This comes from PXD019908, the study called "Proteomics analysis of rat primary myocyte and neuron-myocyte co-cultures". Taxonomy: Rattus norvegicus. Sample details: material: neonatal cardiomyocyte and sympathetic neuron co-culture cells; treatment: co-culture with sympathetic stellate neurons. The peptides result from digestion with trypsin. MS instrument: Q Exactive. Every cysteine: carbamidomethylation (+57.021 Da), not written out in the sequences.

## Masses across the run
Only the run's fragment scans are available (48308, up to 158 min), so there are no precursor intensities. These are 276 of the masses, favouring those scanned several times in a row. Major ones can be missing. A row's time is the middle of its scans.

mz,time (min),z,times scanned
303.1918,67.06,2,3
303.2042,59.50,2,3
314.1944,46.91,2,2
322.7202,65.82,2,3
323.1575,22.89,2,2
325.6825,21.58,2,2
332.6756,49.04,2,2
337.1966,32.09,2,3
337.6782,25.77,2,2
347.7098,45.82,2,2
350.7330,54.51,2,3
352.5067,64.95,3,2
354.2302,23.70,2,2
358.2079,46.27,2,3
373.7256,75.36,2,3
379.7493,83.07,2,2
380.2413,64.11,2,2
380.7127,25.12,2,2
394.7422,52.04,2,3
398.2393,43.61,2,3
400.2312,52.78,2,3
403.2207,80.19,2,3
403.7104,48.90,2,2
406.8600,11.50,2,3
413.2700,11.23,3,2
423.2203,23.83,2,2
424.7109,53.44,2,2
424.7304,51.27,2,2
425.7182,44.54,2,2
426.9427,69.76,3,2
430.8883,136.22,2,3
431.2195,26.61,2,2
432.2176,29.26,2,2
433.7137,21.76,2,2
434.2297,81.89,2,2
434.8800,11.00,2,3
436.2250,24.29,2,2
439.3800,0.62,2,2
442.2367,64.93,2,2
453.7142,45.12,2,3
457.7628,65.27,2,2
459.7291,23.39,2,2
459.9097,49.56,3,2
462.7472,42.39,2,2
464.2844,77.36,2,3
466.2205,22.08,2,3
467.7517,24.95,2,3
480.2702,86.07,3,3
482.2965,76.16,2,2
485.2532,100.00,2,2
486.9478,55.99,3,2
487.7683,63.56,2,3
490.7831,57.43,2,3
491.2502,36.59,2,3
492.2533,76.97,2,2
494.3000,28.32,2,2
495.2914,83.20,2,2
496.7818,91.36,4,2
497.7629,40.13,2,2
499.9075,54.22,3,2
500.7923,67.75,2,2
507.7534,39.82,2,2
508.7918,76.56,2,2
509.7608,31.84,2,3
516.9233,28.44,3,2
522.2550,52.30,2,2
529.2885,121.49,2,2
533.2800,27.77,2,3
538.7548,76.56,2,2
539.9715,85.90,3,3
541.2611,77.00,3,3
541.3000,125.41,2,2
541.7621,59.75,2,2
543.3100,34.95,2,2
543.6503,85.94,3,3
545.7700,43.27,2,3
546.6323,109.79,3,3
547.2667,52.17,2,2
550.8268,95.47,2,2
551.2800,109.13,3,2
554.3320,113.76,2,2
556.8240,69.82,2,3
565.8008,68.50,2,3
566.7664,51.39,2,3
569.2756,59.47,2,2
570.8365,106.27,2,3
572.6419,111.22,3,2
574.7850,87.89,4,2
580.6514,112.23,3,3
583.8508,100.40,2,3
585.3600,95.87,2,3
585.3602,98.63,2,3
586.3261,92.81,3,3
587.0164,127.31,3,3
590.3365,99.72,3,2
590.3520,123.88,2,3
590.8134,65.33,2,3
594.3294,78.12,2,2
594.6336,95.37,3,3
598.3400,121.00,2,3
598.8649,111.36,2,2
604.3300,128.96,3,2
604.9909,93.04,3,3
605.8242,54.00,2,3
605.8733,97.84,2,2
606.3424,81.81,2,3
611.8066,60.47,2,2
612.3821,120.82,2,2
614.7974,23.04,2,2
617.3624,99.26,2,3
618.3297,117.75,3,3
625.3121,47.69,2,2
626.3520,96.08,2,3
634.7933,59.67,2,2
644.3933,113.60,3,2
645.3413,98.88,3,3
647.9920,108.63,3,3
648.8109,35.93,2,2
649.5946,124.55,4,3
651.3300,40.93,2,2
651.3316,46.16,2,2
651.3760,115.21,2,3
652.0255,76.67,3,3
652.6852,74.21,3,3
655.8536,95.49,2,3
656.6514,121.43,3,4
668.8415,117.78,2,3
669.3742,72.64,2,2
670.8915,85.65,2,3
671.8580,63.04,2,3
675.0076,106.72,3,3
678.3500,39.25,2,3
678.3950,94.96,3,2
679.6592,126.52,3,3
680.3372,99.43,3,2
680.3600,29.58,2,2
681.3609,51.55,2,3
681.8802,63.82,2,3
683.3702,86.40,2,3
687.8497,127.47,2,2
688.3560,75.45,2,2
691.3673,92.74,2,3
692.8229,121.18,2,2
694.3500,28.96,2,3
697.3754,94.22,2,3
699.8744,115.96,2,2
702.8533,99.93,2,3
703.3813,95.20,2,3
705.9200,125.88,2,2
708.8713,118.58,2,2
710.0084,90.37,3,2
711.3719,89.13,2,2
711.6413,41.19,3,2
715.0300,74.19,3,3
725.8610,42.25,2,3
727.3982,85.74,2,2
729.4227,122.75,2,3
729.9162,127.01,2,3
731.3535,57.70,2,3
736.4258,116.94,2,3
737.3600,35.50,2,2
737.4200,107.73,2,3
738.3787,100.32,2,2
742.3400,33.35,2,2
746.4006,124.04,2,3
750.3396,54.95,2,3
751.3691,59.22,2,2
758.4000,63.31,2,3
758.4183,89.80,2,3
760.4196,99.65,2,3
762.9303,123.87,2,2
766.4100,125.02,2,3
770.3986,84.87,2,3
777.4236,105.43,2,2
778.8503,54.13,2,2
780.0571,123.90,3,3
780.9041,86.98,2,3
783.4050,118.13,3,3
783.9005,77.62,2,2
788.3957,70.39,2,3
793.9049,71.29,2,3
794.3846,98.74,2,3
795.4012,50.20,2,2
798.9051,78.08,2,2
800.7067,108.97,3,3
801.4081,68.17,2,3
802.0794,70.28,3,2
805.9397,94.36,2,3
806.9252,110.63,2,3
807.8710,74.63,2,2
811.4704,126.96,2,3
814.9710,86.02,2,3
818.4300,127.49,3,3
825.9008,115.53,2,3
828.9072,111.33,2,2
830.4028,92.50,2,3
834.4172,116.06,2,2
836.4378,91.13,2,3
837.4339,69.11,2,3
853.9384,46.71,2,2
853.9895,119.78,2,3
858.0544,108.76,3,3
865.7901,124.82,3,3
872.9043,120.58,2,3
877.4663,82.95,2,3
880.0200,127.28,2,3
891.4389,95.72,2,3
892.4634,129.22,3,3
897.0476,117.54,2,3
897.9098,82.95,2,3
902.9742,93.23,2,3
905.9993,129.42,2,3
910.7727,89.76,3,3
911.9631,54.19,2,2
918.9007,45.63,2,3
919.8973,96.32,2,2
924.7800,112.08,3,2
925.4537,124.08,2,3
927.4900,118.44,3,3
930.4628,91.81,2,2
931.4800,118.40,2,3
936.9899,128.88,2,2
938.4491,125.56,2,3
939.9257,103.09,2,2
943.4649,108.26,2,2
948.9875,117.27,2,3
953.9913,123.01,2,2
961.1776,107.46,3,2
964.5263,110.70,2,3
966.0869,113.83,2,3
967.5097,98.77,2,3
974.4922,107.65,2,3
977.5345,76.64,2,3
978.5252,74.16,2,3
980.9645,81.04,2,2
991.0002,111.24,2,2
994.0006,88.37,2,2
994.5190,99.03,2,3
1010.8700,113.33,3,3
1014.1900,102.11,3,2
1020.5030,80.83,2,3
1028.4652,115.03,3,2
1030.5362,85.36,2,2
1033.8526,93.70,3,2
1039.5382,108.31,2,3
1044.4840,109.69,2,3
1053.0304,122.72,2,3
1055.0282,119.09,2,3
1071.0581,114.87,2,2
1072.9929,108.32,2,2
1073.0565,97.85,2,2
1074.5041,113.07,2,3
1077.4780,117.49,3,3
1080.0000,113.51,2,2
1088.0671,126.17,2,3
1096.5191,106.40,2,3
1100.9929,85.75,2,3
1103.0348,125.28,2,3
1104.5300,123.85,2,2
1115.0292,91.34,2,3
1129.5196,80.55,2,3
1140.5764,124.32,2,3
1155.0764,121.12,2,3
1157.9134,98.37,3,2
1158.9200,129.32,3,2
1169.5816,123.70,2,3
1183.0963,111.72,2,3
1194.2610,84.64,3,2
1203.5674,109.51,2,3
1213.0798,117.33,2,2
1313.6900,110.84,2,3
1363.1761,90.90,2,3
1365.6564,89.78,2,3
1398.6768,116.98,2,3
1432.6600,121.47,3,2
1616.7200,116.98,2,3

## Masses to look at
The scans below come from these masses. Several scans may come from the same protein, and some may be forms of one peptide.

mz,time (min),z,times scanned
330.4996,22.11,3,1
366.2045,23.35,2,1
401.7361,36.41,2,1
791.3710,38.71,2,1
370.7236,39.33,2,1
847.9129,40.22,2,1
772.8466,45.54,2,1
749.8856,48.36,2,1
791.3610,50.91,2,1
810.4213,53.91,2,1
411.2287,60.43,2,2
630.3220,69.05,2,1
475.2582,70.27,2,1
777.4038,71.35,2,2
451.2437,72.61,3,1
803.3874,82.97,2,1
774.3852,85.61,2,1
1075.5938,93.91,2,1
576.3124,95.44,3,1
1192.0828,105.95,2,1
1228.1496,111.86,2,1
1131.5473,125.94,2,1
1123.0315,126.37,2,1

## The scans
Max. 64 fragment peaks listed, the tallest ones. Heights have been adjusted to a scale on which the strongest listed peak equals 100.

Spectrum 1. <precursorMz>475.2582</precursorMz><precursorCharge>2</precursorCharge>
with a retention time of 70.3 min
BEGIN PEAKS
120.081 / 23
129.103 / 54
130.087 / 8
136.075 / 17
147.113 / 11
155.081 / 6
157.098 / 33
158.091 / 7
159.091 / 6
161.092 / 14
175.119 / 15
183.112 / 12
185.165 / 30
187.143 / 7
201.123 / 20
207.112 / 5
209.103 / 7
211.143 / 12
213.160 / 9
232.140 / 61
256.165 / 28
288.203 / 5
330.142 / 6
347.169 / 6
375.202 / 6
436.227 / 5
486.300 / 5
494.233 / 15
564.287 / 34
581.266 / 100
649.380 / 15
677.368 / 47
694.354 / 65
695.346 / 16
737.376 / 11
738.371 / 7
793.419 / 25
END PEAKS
Fragment assignments: y1 +R 175.119; y2 +G 232.140; y3 +D 347.169; y4 +F 494.233; y5 +S 581.266; y6 +I 694.354; y7 +V 793.419; b2 +GV 157.098; b3 +V 256.165; y1-NH3 158.091; y3-NH3 330.142; a2 129.103; int. IS-H2O 183.112; int. VI-CO 185.165; int. IS 201.123; int. VI 213.160; imm. F 120.081
Sequence: GVVISFDGR
Probability correct: 99%

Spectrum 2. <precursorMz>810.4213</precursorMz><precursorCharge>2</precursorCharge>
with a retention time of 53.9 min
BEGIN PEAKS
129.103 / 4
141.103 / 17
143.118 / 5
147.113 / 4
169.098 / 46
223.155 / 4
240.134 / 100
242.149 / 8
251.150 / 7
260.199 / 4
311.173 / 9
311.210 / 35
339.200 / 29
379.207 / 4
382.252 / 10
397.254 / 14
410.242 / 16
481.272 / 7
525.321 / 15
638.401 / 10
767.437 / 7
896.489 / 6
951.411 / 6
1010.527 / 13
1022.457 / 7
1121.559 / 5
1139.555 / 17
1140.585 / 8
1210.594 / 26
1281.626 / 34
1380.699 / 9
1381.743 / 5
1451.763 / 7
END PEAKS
Fragment assignments: y1 +K 147.113; y2 +I 260.199; y3 +H 397.254; y5 +GA 525.321; y6 +I 638.401; y7 +E 767.437; y8 +E 896.489; y9 +N 1010.527; y10 +E 1139.555; y11 +A 1210.594; y12 +A 1281.626; y13 +V 1380.699; y14 +A 1451.763; b2 +PA 169.098; b3 +A 240.134; b4 +V 339.200; b5 +A 410.242; b6 +A 481.272; y1-H2O 129.103; y10-H2O 1121.559; a2 141.103; a4 311.210; int. HI-CO 223.155; int. AAV 242.149; int. HI 251.150; int. IGAH 379.207
Sequence: PAAVAAENEEIGAHIK
Probability correct: 99%

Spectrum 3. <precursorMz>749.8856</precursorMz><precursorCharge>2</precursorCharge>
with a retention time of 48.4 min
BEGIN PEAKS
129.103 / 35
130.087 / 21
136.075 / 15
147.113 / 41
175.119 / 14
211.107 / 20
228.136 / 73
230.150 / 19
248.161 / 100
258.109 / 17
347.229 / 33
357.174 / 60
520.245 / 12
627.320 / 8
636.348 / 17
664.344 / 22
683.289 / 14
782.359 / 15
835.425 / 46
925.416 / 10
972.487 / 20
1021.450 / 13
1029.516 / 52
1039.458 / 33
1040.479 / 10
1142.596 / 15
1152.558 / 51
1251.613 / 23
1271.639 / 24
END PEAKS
Fragment assignments: y1 +K 147.113; y2 +T 248.161; y3 +V 347.229; y8 835.425; y9 +H 972.487; y10 +G 1029.516; y11 +L 1142.596; y12 +E 1271.639; b2 +VQ 228.136; b3 +E 357.174; b6 +LGH 664.344; b10 1039.458; b10++ 520.245; b11 +L 1152.558; b12 +V 1251.613; y1-H2O 129.103; y1-NH3 130.087; y2-H2O 230.150; y12-H2O++ 627.320; b2-NH3 211.107; b10-H2O 1021.450; a6 636.348; int. QE 258.109
Sequence: VQELGHGCSALVTK
Probability correct: 99%

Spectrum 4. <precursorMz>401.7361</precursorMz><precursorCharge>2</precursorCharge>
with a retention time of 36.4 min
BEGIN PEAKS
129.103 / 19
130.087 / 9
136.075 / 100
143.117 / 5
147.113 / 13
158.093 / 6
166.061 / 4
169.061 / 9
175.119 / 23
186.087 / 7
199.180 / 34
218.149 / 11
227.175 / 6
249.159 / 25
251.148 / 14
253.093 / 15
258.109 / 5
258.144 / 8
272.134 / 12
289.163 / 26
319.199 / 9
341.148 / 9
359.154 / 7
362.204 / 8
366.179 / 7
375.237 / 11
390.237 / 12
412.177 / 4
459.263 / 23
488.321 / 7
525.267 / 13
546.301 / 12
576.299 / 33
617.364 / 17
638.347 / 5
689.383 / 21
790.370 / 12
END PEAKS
Fragment assignments: y1 +K 147.113; y2 +A 218.149; y3 +T 319.199; y4 +A 390.237; y6 +AD 576.299; y7 +L 689.383; b2 +IL 227.175; y1-H2O 129.103; y1-NH3 130.087; b7-H2O 638.347; a2 199.180; int. ADA 258.109; int. ADAT 359.154
Sequence: ILADATAK
Probability correct: 99%

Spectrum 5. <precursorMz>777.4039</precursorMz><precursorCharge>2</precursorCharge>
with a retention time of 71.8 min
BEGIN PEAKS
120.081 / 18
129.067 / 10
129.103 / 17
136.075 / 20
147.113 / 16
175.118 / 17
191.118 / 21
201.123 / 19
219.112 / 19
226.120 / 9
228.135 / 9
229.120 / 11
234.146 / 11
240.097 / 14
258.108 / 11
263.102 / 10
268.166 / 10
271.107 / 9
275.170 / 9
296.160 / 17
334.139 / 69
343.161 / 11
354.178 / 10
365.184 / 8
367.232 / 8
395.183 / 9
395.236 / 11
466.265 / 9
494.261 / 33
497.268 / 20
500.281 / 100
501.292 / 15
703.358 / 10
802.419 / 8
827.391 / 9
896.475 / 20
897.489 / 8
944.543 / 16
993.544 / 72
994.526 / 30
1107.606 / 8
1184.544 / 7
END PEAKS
Fragment assignments: y1 +K 147.113; y2 +Q 275.170; y4 +PQ 500.281; y8 896.475; y9 +P 993.544; y9++ 497.268; b2 +AF 219.112; b3 +D 334.139; y1-H2O 129.103; a2 191.118; int. DL-CO 201.123; int. PQ 226.120; int. LN 228.135; int. DL 229.120; int. FD 263.102; int. AVP 268.166; int. DLN 343.161; int. PQQ 354.178; int. PPEAV 494.261; imm. F 120.081
Sequence: AFDLNPPEAVPQQK
Probability correct: 99%

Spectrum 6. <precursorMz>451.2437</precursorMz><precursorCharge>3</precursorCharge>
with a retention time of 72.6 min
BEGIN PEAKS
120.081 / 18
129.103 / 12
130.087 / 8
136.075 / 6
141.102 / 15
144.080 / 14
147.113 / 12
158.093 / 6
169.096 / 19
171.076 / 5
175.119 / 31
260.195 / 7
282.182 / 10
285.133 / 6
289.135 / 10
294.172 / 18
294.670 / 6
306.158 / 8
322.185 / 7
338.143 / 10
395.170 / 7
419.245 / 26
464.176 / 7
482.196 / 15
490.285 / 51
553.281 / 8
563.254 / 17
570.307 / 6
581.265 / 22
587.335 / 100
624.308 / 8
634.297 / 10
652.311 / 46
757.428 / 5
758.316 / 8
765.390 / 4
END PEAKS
Fragment assignments: y1 +R 175.119; y2 +M 306.158; y3 +I 419.245; y4 +A 490.285; y5 +P 587.335; y5++ 294.172; b3 +AEH 338.143; b4 +G 395.170; b5 +S 482.196; b6 +V 581.265; b7 +A 652.311; b8 +L 765.390; y1-NH3 158.093; y2-NH3 289.135; y5-NH3 570.307; b6-H2O 563.254; b7-H2O 634.297; a7 624.308; int. PA-CO 141.102; int. PA 169.096; int. ALP 282.182
Sequence: AEHGSVALPAIMR
Probability correct: 99%

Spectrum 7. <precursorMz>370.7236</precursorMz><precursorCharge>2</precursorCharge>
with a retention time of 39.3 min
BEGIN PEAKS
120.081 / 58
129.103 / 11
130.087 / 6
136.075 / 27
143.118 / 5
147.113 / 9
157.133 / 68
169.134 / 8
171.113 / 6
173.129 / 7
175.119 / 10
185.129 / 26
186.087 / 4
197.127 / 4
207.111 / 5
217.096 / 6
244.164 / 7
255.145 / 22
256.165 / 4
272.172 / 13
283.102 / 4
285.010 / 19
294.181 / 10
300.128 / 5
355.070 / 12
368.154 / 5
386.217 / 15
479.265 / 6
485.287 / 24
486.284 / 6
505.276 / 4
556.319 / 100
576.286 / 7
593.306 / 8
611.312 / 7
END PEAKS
Fragment assignments: y1 +R 175.119; y2 +P 272.172; y3 +N 386.217; y4 +V 485.287; y5 +A 556.319; b2 +AL 185.129; b3 +A 256.165; y2-NH3 255.145; a2 157.133; int. AV-CO 143.118; int. AV 171.113
Sequence: ALAVNPR
Probability correct: 99%

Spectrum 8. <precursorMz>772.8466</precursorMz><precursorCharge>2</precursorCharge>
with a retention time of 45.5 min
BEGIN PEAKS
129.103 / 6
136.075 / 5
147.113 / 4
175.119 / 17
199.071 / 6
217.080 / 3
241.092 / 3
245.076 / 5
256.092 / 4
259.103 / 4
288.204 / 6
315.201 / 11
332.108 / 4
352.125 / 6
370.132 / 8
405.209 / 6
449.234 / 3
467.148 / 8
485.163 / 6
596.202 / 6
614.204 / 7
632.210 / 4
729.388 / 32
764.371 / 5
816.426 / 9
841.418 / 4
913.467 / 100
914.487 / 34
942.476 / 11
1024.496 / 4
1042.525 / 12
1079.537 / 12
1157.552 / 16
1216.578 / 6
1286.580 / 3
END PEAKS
Fragment assignments: y1 +R 175.119; y3 +TE 405.209; y7 729.388; y8 +S 816.426; y9 +P 913.467; y10 +E 1042.525; y11 +D 1157.552; y12 +E 1286.580; b4 259.103; b7 +EDE 632.210; y10-H2O 1024.496; b4-H2O 241.092; b5-H2O 370.132; b6-H2O 485.163; b7-H2O 614.204; int. SE-H2O 199.071; int. SE 217.080; int. ED 245.076; int. SED 332.108
Sequence: GGGSEDEPSPGGLTER
Probability correct: 99%

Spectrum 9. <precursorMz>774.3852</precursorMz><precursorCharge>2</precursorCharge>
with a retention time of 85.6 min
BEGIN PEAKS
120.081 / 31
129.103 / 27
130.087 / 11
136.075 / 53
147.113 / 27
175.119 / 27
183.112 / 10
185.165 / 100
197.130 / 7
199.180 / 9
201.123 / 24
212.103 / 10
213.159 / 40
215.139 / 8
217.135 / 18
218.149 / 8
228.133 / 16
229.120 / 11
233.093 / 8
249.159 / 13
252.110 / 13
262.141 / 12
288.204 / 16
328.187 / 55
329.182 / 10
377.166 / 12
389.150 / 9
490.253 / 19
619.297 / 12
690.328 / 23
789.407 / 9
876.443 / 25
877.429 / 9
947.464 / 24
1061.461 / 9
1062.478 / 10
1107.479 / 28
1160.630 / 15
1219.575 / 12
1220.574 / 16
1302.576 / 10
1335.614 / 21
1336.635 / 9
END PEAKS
Fragment assignments: y1 +K 147.113; y2 +D 262.141; y3 +D 377.166; y4 +L 490.253; y5 +E 619.297; y6 +A 690.328; y7 +V 789.407; y8 +S 876.443; y9 +A 947.464; y10 +C 1107.479; y11 +L 1220.574; y12 +D 1335.614; b2 +LV 213.159; b3 +D 328.187; y1-H2O 129.103; y1-NH3 130.087; a2 185.165; int. DL-CO 201.123; int. DL 229.120; int. ASVA 329.182; int. DLC 389.150
Sequence: LVDLCASVAELDDK
Probability correct: 99%

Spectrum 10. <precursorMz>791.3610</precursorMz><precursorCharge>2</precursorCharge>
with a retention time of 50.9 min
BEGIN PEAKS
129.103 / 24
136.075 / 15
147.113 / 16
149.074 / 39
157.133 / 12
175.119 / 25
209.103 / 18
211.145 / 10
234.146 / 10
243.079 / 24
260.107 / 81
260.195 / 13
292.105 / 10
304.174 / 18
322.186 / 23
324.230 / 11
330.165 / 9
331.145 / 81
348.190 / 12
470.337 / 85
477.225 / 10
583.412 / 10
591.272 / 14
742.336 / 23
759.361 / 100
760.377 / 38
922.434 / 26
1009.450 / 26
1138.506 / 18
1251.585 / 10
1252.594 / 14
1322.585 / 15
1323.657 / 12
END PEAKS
Fragment assignments: y1 +K 147.113; y2 +S 234.146; y3 +N 348.190; y4 +E 477.225; y5 +N 591.272; y7 +PA 759.361; y8 +Y 922.434; y9 +S 1009.450; y10 +E 1138.506; y11 +L 1251.585; b2 +MQ 260.107; b3 +A 331.145; y1-H2O 129.103; y7-NH3 742.336; b2-NH3 243.079; int. LES 330.165; imm. Y 136.075; y11 isotope 1252.594
Sequence: MQALESYPANENSK
Probability correct: 99%

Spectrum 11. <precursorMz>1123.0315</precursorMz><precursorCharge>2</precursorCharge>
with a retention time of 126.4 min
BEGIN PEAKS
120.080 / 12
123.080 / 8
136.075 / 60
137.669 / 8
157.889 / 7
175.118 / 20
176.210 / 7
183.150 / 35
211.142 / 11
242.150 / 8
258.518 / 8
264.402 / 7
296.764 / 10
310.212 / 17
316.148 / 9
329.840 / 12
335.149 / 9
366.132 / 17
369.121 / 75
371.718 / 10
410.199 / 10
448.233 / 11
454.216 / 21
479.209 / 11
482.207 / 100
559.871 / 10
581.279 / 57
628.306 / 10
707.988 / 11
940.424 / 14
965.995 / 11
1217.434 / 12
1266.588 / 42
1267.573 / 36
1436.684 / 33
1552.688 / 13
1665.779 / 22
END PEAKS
Fragment assignments: y1 +R 175.118; y2 +C 335.149; y3 +L 448.233; y10 1266.588; y12 +GL 1436.684; b3 +CQ[Ammonia-loss]P 369.121; b4 +L 482.207; b5 +V 581.279; b15-NH3 1665.779; int. PL-CO 183.150; int. PL 211.142; int. LQ 242.150; int. PLV 310.212; imm. F 120.080
Sequence: CQ[Ammonia-loss]PLVLDGLGFEELQDLCR
Probability correct: 40%

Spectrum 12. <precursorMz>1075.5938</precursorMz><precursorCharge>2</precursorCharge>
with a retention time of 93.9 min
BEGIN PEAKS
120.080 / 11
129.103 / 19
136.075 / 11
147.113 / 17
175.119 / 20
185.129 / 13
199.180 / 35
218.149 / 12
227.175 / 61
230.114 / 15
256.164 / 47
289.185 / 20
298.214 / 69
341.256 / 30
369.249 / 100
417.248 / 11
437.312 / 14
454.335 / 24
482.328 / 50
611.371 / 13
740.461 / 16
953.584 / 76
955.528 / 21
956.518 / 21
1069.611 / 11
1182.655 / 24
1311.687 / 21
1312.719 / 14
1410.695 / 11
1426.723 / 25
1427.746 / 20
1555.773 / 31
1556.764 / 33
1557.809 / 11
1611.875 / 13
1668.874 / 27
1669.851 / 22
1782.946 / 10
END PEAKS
Fragment assignments: y1 +K 147.113; y2 +A 218.149; y3 +A 289.185; y4 +Q 417.248; y7 +PLL 740.461; y9 +GR 953.584; y12 +GGN[Deamidated] 1182.655; y13 +E 1311.687; y14 +D 1426.723; y15 +E 1555.773; y16 +L 1668.874; b2 +LL 227.175; b3 +A 298.214; b4 +A 369.249; b5 +L 482.328; b14 1410.695; y1-H2O 129.103; a2 199.180; a4 341.256; a5 454.335; int. LA 185.129; int. LAA 256.164; y15 isotope 1556.764
Sequence: LLAALLEDEGGN[Deamidated]GRPLLQAAK
Probability correct: 99%

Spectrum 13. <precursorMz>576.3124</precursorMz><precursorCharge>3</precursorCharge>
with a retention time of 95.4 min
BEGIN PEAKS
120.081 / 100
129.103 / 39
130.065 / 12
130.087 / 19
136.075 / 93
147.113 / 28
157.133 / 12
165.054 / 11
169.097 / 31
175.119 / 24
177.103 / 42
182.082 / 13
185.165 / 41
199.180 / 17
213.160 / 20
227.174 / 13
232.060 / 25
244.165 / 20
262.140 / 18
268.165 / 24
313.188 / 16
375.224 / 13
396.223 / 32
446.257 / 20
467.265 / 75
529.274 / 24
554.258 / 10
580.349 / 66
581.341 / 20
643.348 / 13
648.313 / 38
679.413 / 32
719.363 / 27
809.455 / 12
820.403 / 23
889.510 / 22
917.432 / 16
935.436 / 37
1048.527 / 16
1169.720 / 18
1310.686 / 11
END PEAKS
Fragment assignments: y1 +K 147.113; y2 +D 262.140; y3 +L 375.224; y4 +A 446.257; y6 +SD 648.313; y7 +A 719.363; y8 +T 820.403; y9 +D 935.436; y10 +L 1048.527; b2 +PA 169.097; b3 +V 268.165; b4 +Q 396.223; b5 +A 467.265; b6 +I 580.349; b7 +V 679.413; y1-H2O 129.103; y1-NH3 130.087; y9-H2O 917.432; b9-H2O 889.510; int. IV-CO 185.165; int. IV 213.160; int. QAI 313.188
Sequence: PAVQAIVLDTASDALDK
Probability correct: 99%

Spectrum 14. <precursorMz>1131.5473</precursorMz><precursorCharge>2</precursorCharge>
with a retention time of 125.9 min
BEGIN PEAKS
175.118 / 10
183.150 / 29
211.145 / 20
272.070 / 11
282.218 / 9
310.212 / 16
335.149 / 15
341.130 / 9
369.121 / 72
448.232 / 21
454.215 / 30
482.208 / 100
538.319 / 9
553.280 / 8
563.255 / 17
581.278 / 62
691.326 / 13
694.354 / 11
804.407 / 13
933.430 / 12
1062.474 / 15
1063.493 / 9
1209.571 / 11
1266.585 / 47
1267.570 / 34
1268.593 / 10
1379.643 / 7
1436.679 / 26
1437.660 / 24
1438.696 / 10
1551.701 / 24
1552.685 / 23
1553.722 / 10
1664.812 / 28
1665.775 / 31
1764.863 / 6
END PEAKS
Fragment assignments: y1 +R 175.118; y2 +C 335.149; y3 +L 448.232; y4 +D 563.255; y5 +Q 691.326; y6 +L 804.407; y7 +E 933.430; y8 +E 1062.474; y9 +F 1209.571; y10 +G 1266.585; y11 +L 1379.643; y12 +G 1436.679; y13 +D 1551.701; y14 +L 1664.812; b2-NH3 272.070; b3-NH3 369.121; b4-NH3 482.208; b5-NH3 581.278; b6-NH3 694.354; int. PL-CO 183.150; int. PL 211.145; int. PLV 310.212; int. PLVLD 538.319
Sequence: CQPLVLDGLGFEELQDLCR
Probability correct: 95%

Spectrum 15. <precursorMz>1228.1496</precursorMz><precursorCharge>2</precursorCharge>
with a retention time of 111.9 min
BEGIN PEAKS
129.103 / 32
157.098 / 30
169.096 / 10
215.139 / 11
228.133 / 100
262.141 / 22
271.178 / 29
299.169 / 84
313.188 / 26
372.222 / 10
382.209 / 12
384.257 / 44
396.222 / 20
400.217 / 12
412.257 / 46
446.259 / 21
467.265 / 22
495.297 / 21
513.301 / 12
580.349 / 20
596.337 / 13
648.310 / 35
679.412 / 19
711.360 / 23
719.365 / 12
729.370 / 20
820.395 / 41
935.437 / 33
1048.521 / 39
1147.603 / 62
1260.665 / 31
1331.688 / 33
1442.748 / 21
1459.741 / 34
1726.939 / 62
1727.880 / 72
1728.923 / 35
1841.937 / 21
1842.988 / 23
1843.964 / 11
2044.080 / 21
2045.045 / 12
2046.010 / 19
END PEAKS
Relative to scan 13, the neutral mass is about 728.37 Da heavier. Recurring here: scan 13's y2, y4, y6, y7, y8, y9 and y10.
Fragment assignments: y2 +DK 262.141; y4 +AL 446.259; y6 +SD 648.310; y7 +A 719.365; y8 +T 820.395; y9 +D 935.437; y10 +L 1048.521; y11 +V 1147.603; y12 +I 1260.665; y13 +A 1331.688; y14 +Q 1459.741; y17 +PAV 1726.939; y18 +D 1841.937; y20 +TT 2044.080; b2 +GV 157.098; b3 +A 228.133; b4 +A 299.169; b5 +L 412.257; b6 +T 513.301; b8 +TD 729.370; y14-NH3 1442.748; b6-H2O 495.297; b7-H2O 596.337; b8-H2O 711.360; a2 129.103; a4 271.178; a5 384.257; int. PA 169.096; int. LT 215.139; int. QAI 313.188; int. PAVQ 396.222
Sequence: GVAALTTDPAVQAIVLDTASDALDK
Probability correct: 99%

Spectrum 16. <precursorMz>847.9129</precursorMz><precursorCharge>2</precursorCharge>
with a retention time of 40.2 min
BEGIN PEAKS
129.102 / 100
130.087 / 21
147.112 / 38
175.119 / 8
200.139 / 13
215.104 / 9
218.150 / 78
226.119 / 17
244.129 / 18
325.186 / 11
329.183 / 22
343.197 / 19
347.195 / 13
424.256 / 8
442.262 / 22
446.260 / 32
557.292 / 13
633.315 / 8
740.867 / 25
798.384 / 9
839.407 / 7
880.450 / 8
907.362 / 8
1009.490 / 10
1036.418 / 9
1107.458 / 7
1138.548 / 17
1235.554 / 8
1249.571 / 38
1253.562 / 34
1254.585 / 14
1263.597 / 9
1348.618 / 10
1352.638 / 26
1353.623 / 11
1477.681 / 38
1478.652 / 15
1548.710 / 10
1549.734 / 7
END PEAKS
Fragment assignments: y1 +K 147.112; y2 +A 218.150; y3 +E 347.195; y4 +V 446.260; y7 +RYD 880.450; y8 +E 1009.490; y9 +E 1138.548; y10 +D 1253.562; y11 +V 1352.638; y12++ +K 740.867; y13++ +D 798.384; b2 +VD 215.104; b3 +K 343.197; b4 +V 442.262; b5 +D 557.292; b10 1249.571; b11 +V 1348.618; b12 +E 1477.681; b13 +A 1548.710; y1-H2O 129.102; y1-NH3 130.087; y2-H2O 200.139; y3-H2O 329.183; y10-H2O 1235.554; b3-H2O 325.186; b4-H2O 424.256; precursor-NH3++ 839.407; int. DK 244.129
Sequence: VDKVDEERYDVEAK
Probability correct: 99%

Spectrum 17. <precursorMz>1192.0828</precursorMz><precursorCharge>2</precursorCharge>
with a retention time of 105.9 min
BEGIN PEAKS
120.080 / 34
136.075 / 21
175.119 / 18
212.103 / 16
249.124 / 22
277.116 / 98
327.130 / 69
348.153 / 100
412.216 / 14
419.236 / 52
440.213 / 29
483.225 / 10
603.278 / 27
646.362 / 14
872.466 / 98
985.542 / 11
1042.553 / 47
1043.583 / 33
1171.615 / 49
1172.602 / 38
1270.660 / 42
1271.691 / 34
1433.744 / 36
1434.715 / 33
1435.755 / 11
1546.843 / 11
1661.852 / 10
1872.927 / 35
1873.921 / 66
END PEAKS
Fragment assignments: y1 +R 175.119; y3 +PF 419.236; y5 +NI 646.362; y7 +PE 872.466; y8 +L 985.542; y9 +G 1042.553; y10 +E 1171.615; y11 +V 1270.660; y12 +Y 1433.744; y13 +L 1546.843; y14 +D 1661.852; y16 +PN 1872.927; b2 +FE 277.116; b3 +A 348.153; a2 249.124; int. PN 212.103; int. PND 327.130; int. PNDL 440.213; int. PNDLY 603.278; imm. F 120.080; imm. Y 136.075; y16 isotope 1873.921
Sequence: FEAYPNDLYVEGLPENIPFR
Probability correct: 99%

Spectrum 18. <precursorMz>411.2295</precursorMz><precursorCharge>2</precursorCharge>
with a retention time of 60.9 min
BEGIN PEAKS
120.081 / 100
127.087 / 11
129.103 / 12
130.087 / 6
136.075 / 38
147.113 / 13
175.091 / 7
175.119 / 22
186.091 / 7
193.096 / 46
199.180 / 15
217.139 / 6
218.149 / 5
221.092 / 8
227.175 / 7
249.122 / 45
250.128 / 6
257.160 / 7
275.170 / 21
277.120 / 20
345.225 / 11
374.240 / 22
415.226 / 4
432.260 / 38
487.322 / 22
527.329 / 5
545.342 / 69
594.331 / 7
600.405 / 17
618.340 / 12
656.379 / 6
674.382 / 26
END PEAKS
Fragment assignments: y1 +R 175.119; y3 +AV 345.225; y4 +S 432.260; y5 +I 545.342; y6 +E 674.382; b2 +FE 277.120; y2-NH3 257.160; y4-NH3 415.226; y5-H2O 527.329; y6-H2O 656.379; a2 249.122; imm. F 120.081
Sequence: FEISAVR
Probability correct: 99%

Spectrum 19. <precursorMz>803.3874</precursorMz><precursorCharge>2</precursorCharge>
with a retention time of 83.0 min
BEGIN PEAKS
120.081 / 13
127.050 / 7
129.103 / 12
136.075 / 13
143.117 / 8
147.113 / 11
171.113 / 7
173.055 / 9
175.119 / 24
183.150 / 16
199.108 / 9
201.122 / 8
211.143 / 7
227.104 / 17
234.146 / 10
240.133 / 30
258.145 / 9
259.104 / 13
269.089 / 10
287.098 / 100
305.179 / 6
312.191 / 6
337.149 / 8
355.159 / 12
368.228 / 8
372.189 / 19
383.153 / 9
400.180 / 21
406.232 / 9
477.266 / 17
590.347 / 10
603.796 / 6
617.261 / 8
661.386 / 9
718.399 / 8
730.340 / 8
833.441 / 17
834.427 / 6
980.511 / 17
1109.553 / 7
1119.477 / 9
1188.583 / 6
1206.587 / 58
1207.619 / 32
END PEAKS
Fragment assignments: y1 +K 147.113; y2 +S 234.146; y3 +A 305.179; y4 +T 406.232; y5 +A 477.266; y6 +I 590.347; y7 +A 661.386; y9 +GD 833.441; y10 +F 980.511; y11 +E 1109.553; y12 +P 1206.587; y12++ 603.796; b2 +N[Deamidated]G 173.055; b3 +N 287.098; b4 +L 400.180; y1-H2O 129.103; y12-H2O 1188.583; b3-H2O 269.089; b4-NH3 383.153; a3 259.104; a4 372.189; int. LP-CO 183.150; int. PE-CO 199.108; int. LP 211.143; int. PE 227.104; imm. F 120.081
Sequence: N[Deamidated]GNLPEFGDAIATASK
Probability correct: 95%

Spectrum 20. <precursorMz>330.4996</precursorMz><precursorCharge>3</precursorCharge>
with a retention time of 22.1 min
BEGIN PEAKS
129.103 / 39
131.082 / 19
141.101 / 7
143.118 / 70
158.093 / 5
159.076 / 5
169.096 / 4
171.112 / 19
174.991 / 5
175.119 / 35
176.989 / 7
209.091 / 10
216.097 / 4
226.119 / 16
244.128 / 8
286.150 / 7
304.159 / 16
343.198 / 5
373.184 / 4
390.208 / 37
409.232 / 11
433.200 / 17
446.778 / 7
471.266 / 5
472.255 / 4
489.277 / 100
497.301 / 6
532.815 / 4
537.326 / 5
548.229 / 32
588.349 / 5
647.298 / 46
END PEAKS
Against scan 16, this peptide measures about 705.33 Da lighter. The peaks in common include scan 16's b3. Moved by the same mass: that scan's y7 to 175.119 (y1 here), y8 to 304.159 (y2 here), y10 to 548.229 (y4 here), y11 to 647.298 (y5 here).
Fragment assignments: y1 +R 175.119; y2 +E 304.159; y3 +E 433.200; y4 +D 548.229; y5 +V 647.298; b3 +VDK 343.198; y1-NH3 158.093; y2-H2O 286.150
Sequence: VDKVDEER
Probability correct: 99%

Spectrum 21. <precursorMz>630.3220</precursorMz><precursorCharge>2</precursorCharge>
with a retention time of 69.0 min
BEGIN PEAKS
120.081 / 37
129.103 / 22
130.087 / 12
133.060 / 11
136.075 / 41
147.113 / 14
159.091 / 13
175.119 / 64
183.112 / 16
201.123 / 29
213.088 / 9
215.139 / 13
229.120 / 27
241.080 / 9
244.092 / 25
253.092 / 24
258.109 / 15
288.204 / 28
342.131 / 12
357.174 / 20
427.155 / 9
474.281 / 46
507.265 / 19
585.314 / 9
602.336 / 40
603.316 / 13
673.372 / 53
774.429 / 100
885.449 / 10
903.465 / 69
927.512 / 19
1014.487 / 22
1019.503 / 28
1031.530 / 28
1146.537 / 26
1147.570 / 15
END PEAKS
Fragment assignments: y1 +R 175.119; y2 +L 288.204; y3 +W 474.281; y4 +Q 602.336; y5 +A 673.372; y6 +T 774.429; y7 +E 903.465; y8 +Q 1031.530; y9 +D 1146.537; b2 +LD 229.120; b3 +Q 357.174; y4-NH3 585.314; y7-H2O 885.449; y8-NH3 1014.487; y8-H2O++ 507.265; a2 201.123; int. DQ 244.092; int. QE 258.109; imm. W 159.091
Sequence: LDQETAQWLR
Probability correct: 99%

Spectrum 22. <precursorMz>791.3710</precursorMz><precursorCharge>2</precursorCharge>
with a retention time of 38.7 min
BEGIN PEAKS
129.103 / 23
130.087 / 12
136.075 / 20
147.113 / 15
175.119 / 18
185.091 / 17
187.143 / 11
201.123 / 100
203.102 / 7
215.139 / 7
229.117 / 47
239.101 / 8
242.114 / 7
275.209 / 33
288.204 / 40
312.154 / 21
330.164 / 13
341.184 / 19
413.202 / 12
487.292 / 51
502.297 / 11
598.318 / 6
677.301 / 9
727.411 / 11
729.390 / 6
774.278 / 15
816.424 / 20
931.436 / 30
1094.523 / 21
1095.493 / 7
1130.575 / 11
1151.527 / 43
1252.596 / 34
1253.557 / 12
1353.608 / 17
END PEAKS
Fragment assignments: y1 +K 147.113; y2 +K 275.209; y4 +PD 487.292; y6 +NQ 729.390; y7 +S 816.424; y8 +D 931.436; y9 +Y 1094.523; y10 +G 1151.527; y11 +T 1252.596; y12 +T 1353.608; b2 +DL 229.117; b3 +T 330.164; y1-H2O 129.103; y1-NH3 130.087; y5-NH3 598.318; b3-H2O 312.154; b4-H2O 413.202; a2 201.123; int. TT-H2O 185.091; int. LT-CO 187.143; int. TT 203.102; int. LT 215.139; int. PDK 341.184; imm. Y 136.075
Sequence: DLTTGYDSNQPDKK
Probability correct: 99%

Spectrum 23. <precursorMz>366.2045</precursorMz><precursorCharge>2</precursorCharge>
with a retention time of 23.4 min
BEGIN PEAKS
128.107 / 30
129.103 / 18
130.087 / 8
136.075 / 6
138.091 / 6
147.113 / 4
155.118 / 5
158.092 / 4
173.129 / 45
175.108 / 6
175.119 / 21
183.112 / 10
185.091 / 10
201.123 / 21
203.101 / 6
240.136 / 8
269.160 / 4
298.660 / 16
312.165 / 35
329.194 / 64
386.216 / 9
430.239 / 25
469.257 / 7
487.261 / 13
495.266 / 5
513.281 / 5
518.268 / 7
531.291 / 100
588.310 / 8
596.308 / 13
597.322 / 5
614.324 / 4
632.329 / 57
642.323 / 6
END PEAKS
Fragment assignments: y1 +R 175.119; y3 +PG 329.194; y4 +T 430.239; y5 +T 531.291; y6 +T 632.329; b2 +VT 201.123; y1-NH3 158.092; y3-NH3 312.165; y5-H2O 513.281; y6-H2O 614.324; b2-H2O 183.112; a2 173.129; int. TT-CO 175.108; int. TT-H2O 185.091; int. TT 203.101
Sequence: VTTTPGR
Probability correct: 99%

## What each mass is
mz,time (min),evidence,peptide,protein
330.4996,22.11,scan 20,VDKVDEER,Tnni3
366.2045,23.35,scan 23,VTTTPGR,Hmga1
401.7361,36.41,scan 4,ILADATAK,Tln1
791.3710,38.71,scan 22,DLTTGYDSNQPDKK,Pgm2
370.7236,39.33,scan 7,ALAVNPR,Tln1
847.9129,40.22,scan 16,VDKVDEERYDVEAK,Tnni3
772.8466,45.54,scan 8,GGGSEDEPSPGGLTER,Rnmt
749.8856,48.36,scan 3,VQELGHGCSALVTK,Tln1
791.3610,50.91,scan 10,MQALESYPANENSK,Rnmt
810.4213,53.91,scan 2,PAAVAAENEEIGAHIK,Tln1
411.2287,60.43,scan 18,FEISAVR,Pgm2
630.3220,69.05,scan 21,LDQETAQWLR,Pgm2
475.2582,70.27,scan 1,GVVISFDGR,Pgm2
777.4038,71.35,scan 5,AFDLNPPEAVPQQK,Pgm2
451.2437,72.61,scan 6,AEHGSVALPAIMR,Tln1
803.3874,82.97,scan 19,N[Deamidated]GNLPEFGDAIATASK,Tln1
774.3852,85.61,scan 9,LVDLCASVAELDDK,Nup93
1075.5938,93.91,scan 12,LLAALLEDEGGN[Deamidated]GRPLLQAAK,Tln1
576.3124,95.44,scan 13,PAVQAIVLDTASDALDK,Tln1
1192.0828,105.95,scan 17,FEAYPNDLYVEGLPENIPFR,Gtf2i
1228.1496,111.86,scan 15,GVAALTTDPAVQAIVLDTASDALDK,Tln1
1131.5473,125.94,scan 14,CQPLVLDGLGFEELQDLCR,Tnni3
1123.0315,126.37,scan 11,CQ[Ammonia-loss]PLVLDGLGFEELQDLCR (only a guess),"Tnni3, if the peptide is right"

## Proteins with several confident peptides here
- Scans 1, 5, 18, 21 and 22: 5 peptides of Phosphoglucomutase 2 (Pgm2, F7FLB2). These scans cover residues 46-55, 131-139, 300-313 and 544-564 of its 643 residues.
- Scans 2, 3, 4, 6, 7, 12, 13, 15 and 19: 9 peptides of Talin 1 (Tln1, G3V852). These scans cover residues 491-503, 642-662, 911-918, 1186-1210, 1465-1480, 1668-1674, 1951-1966 and 1969-1982 of its 2590 residues.
- Scans 8 and 10: 2 peptides of mRNA cap guanine-N(7) methyltransferase (Rnmt, Q5U2U7). These scans cover residues 91-106 and 400-413 of its 461 residues.
- Scans 14, 16 and 20: 3 peptides of Troponin I, cardiac muscle (Tnni3, P23693). These scans cover residues 81-99 and 105-118 of its 211 residues. Scan 11 may belong here too.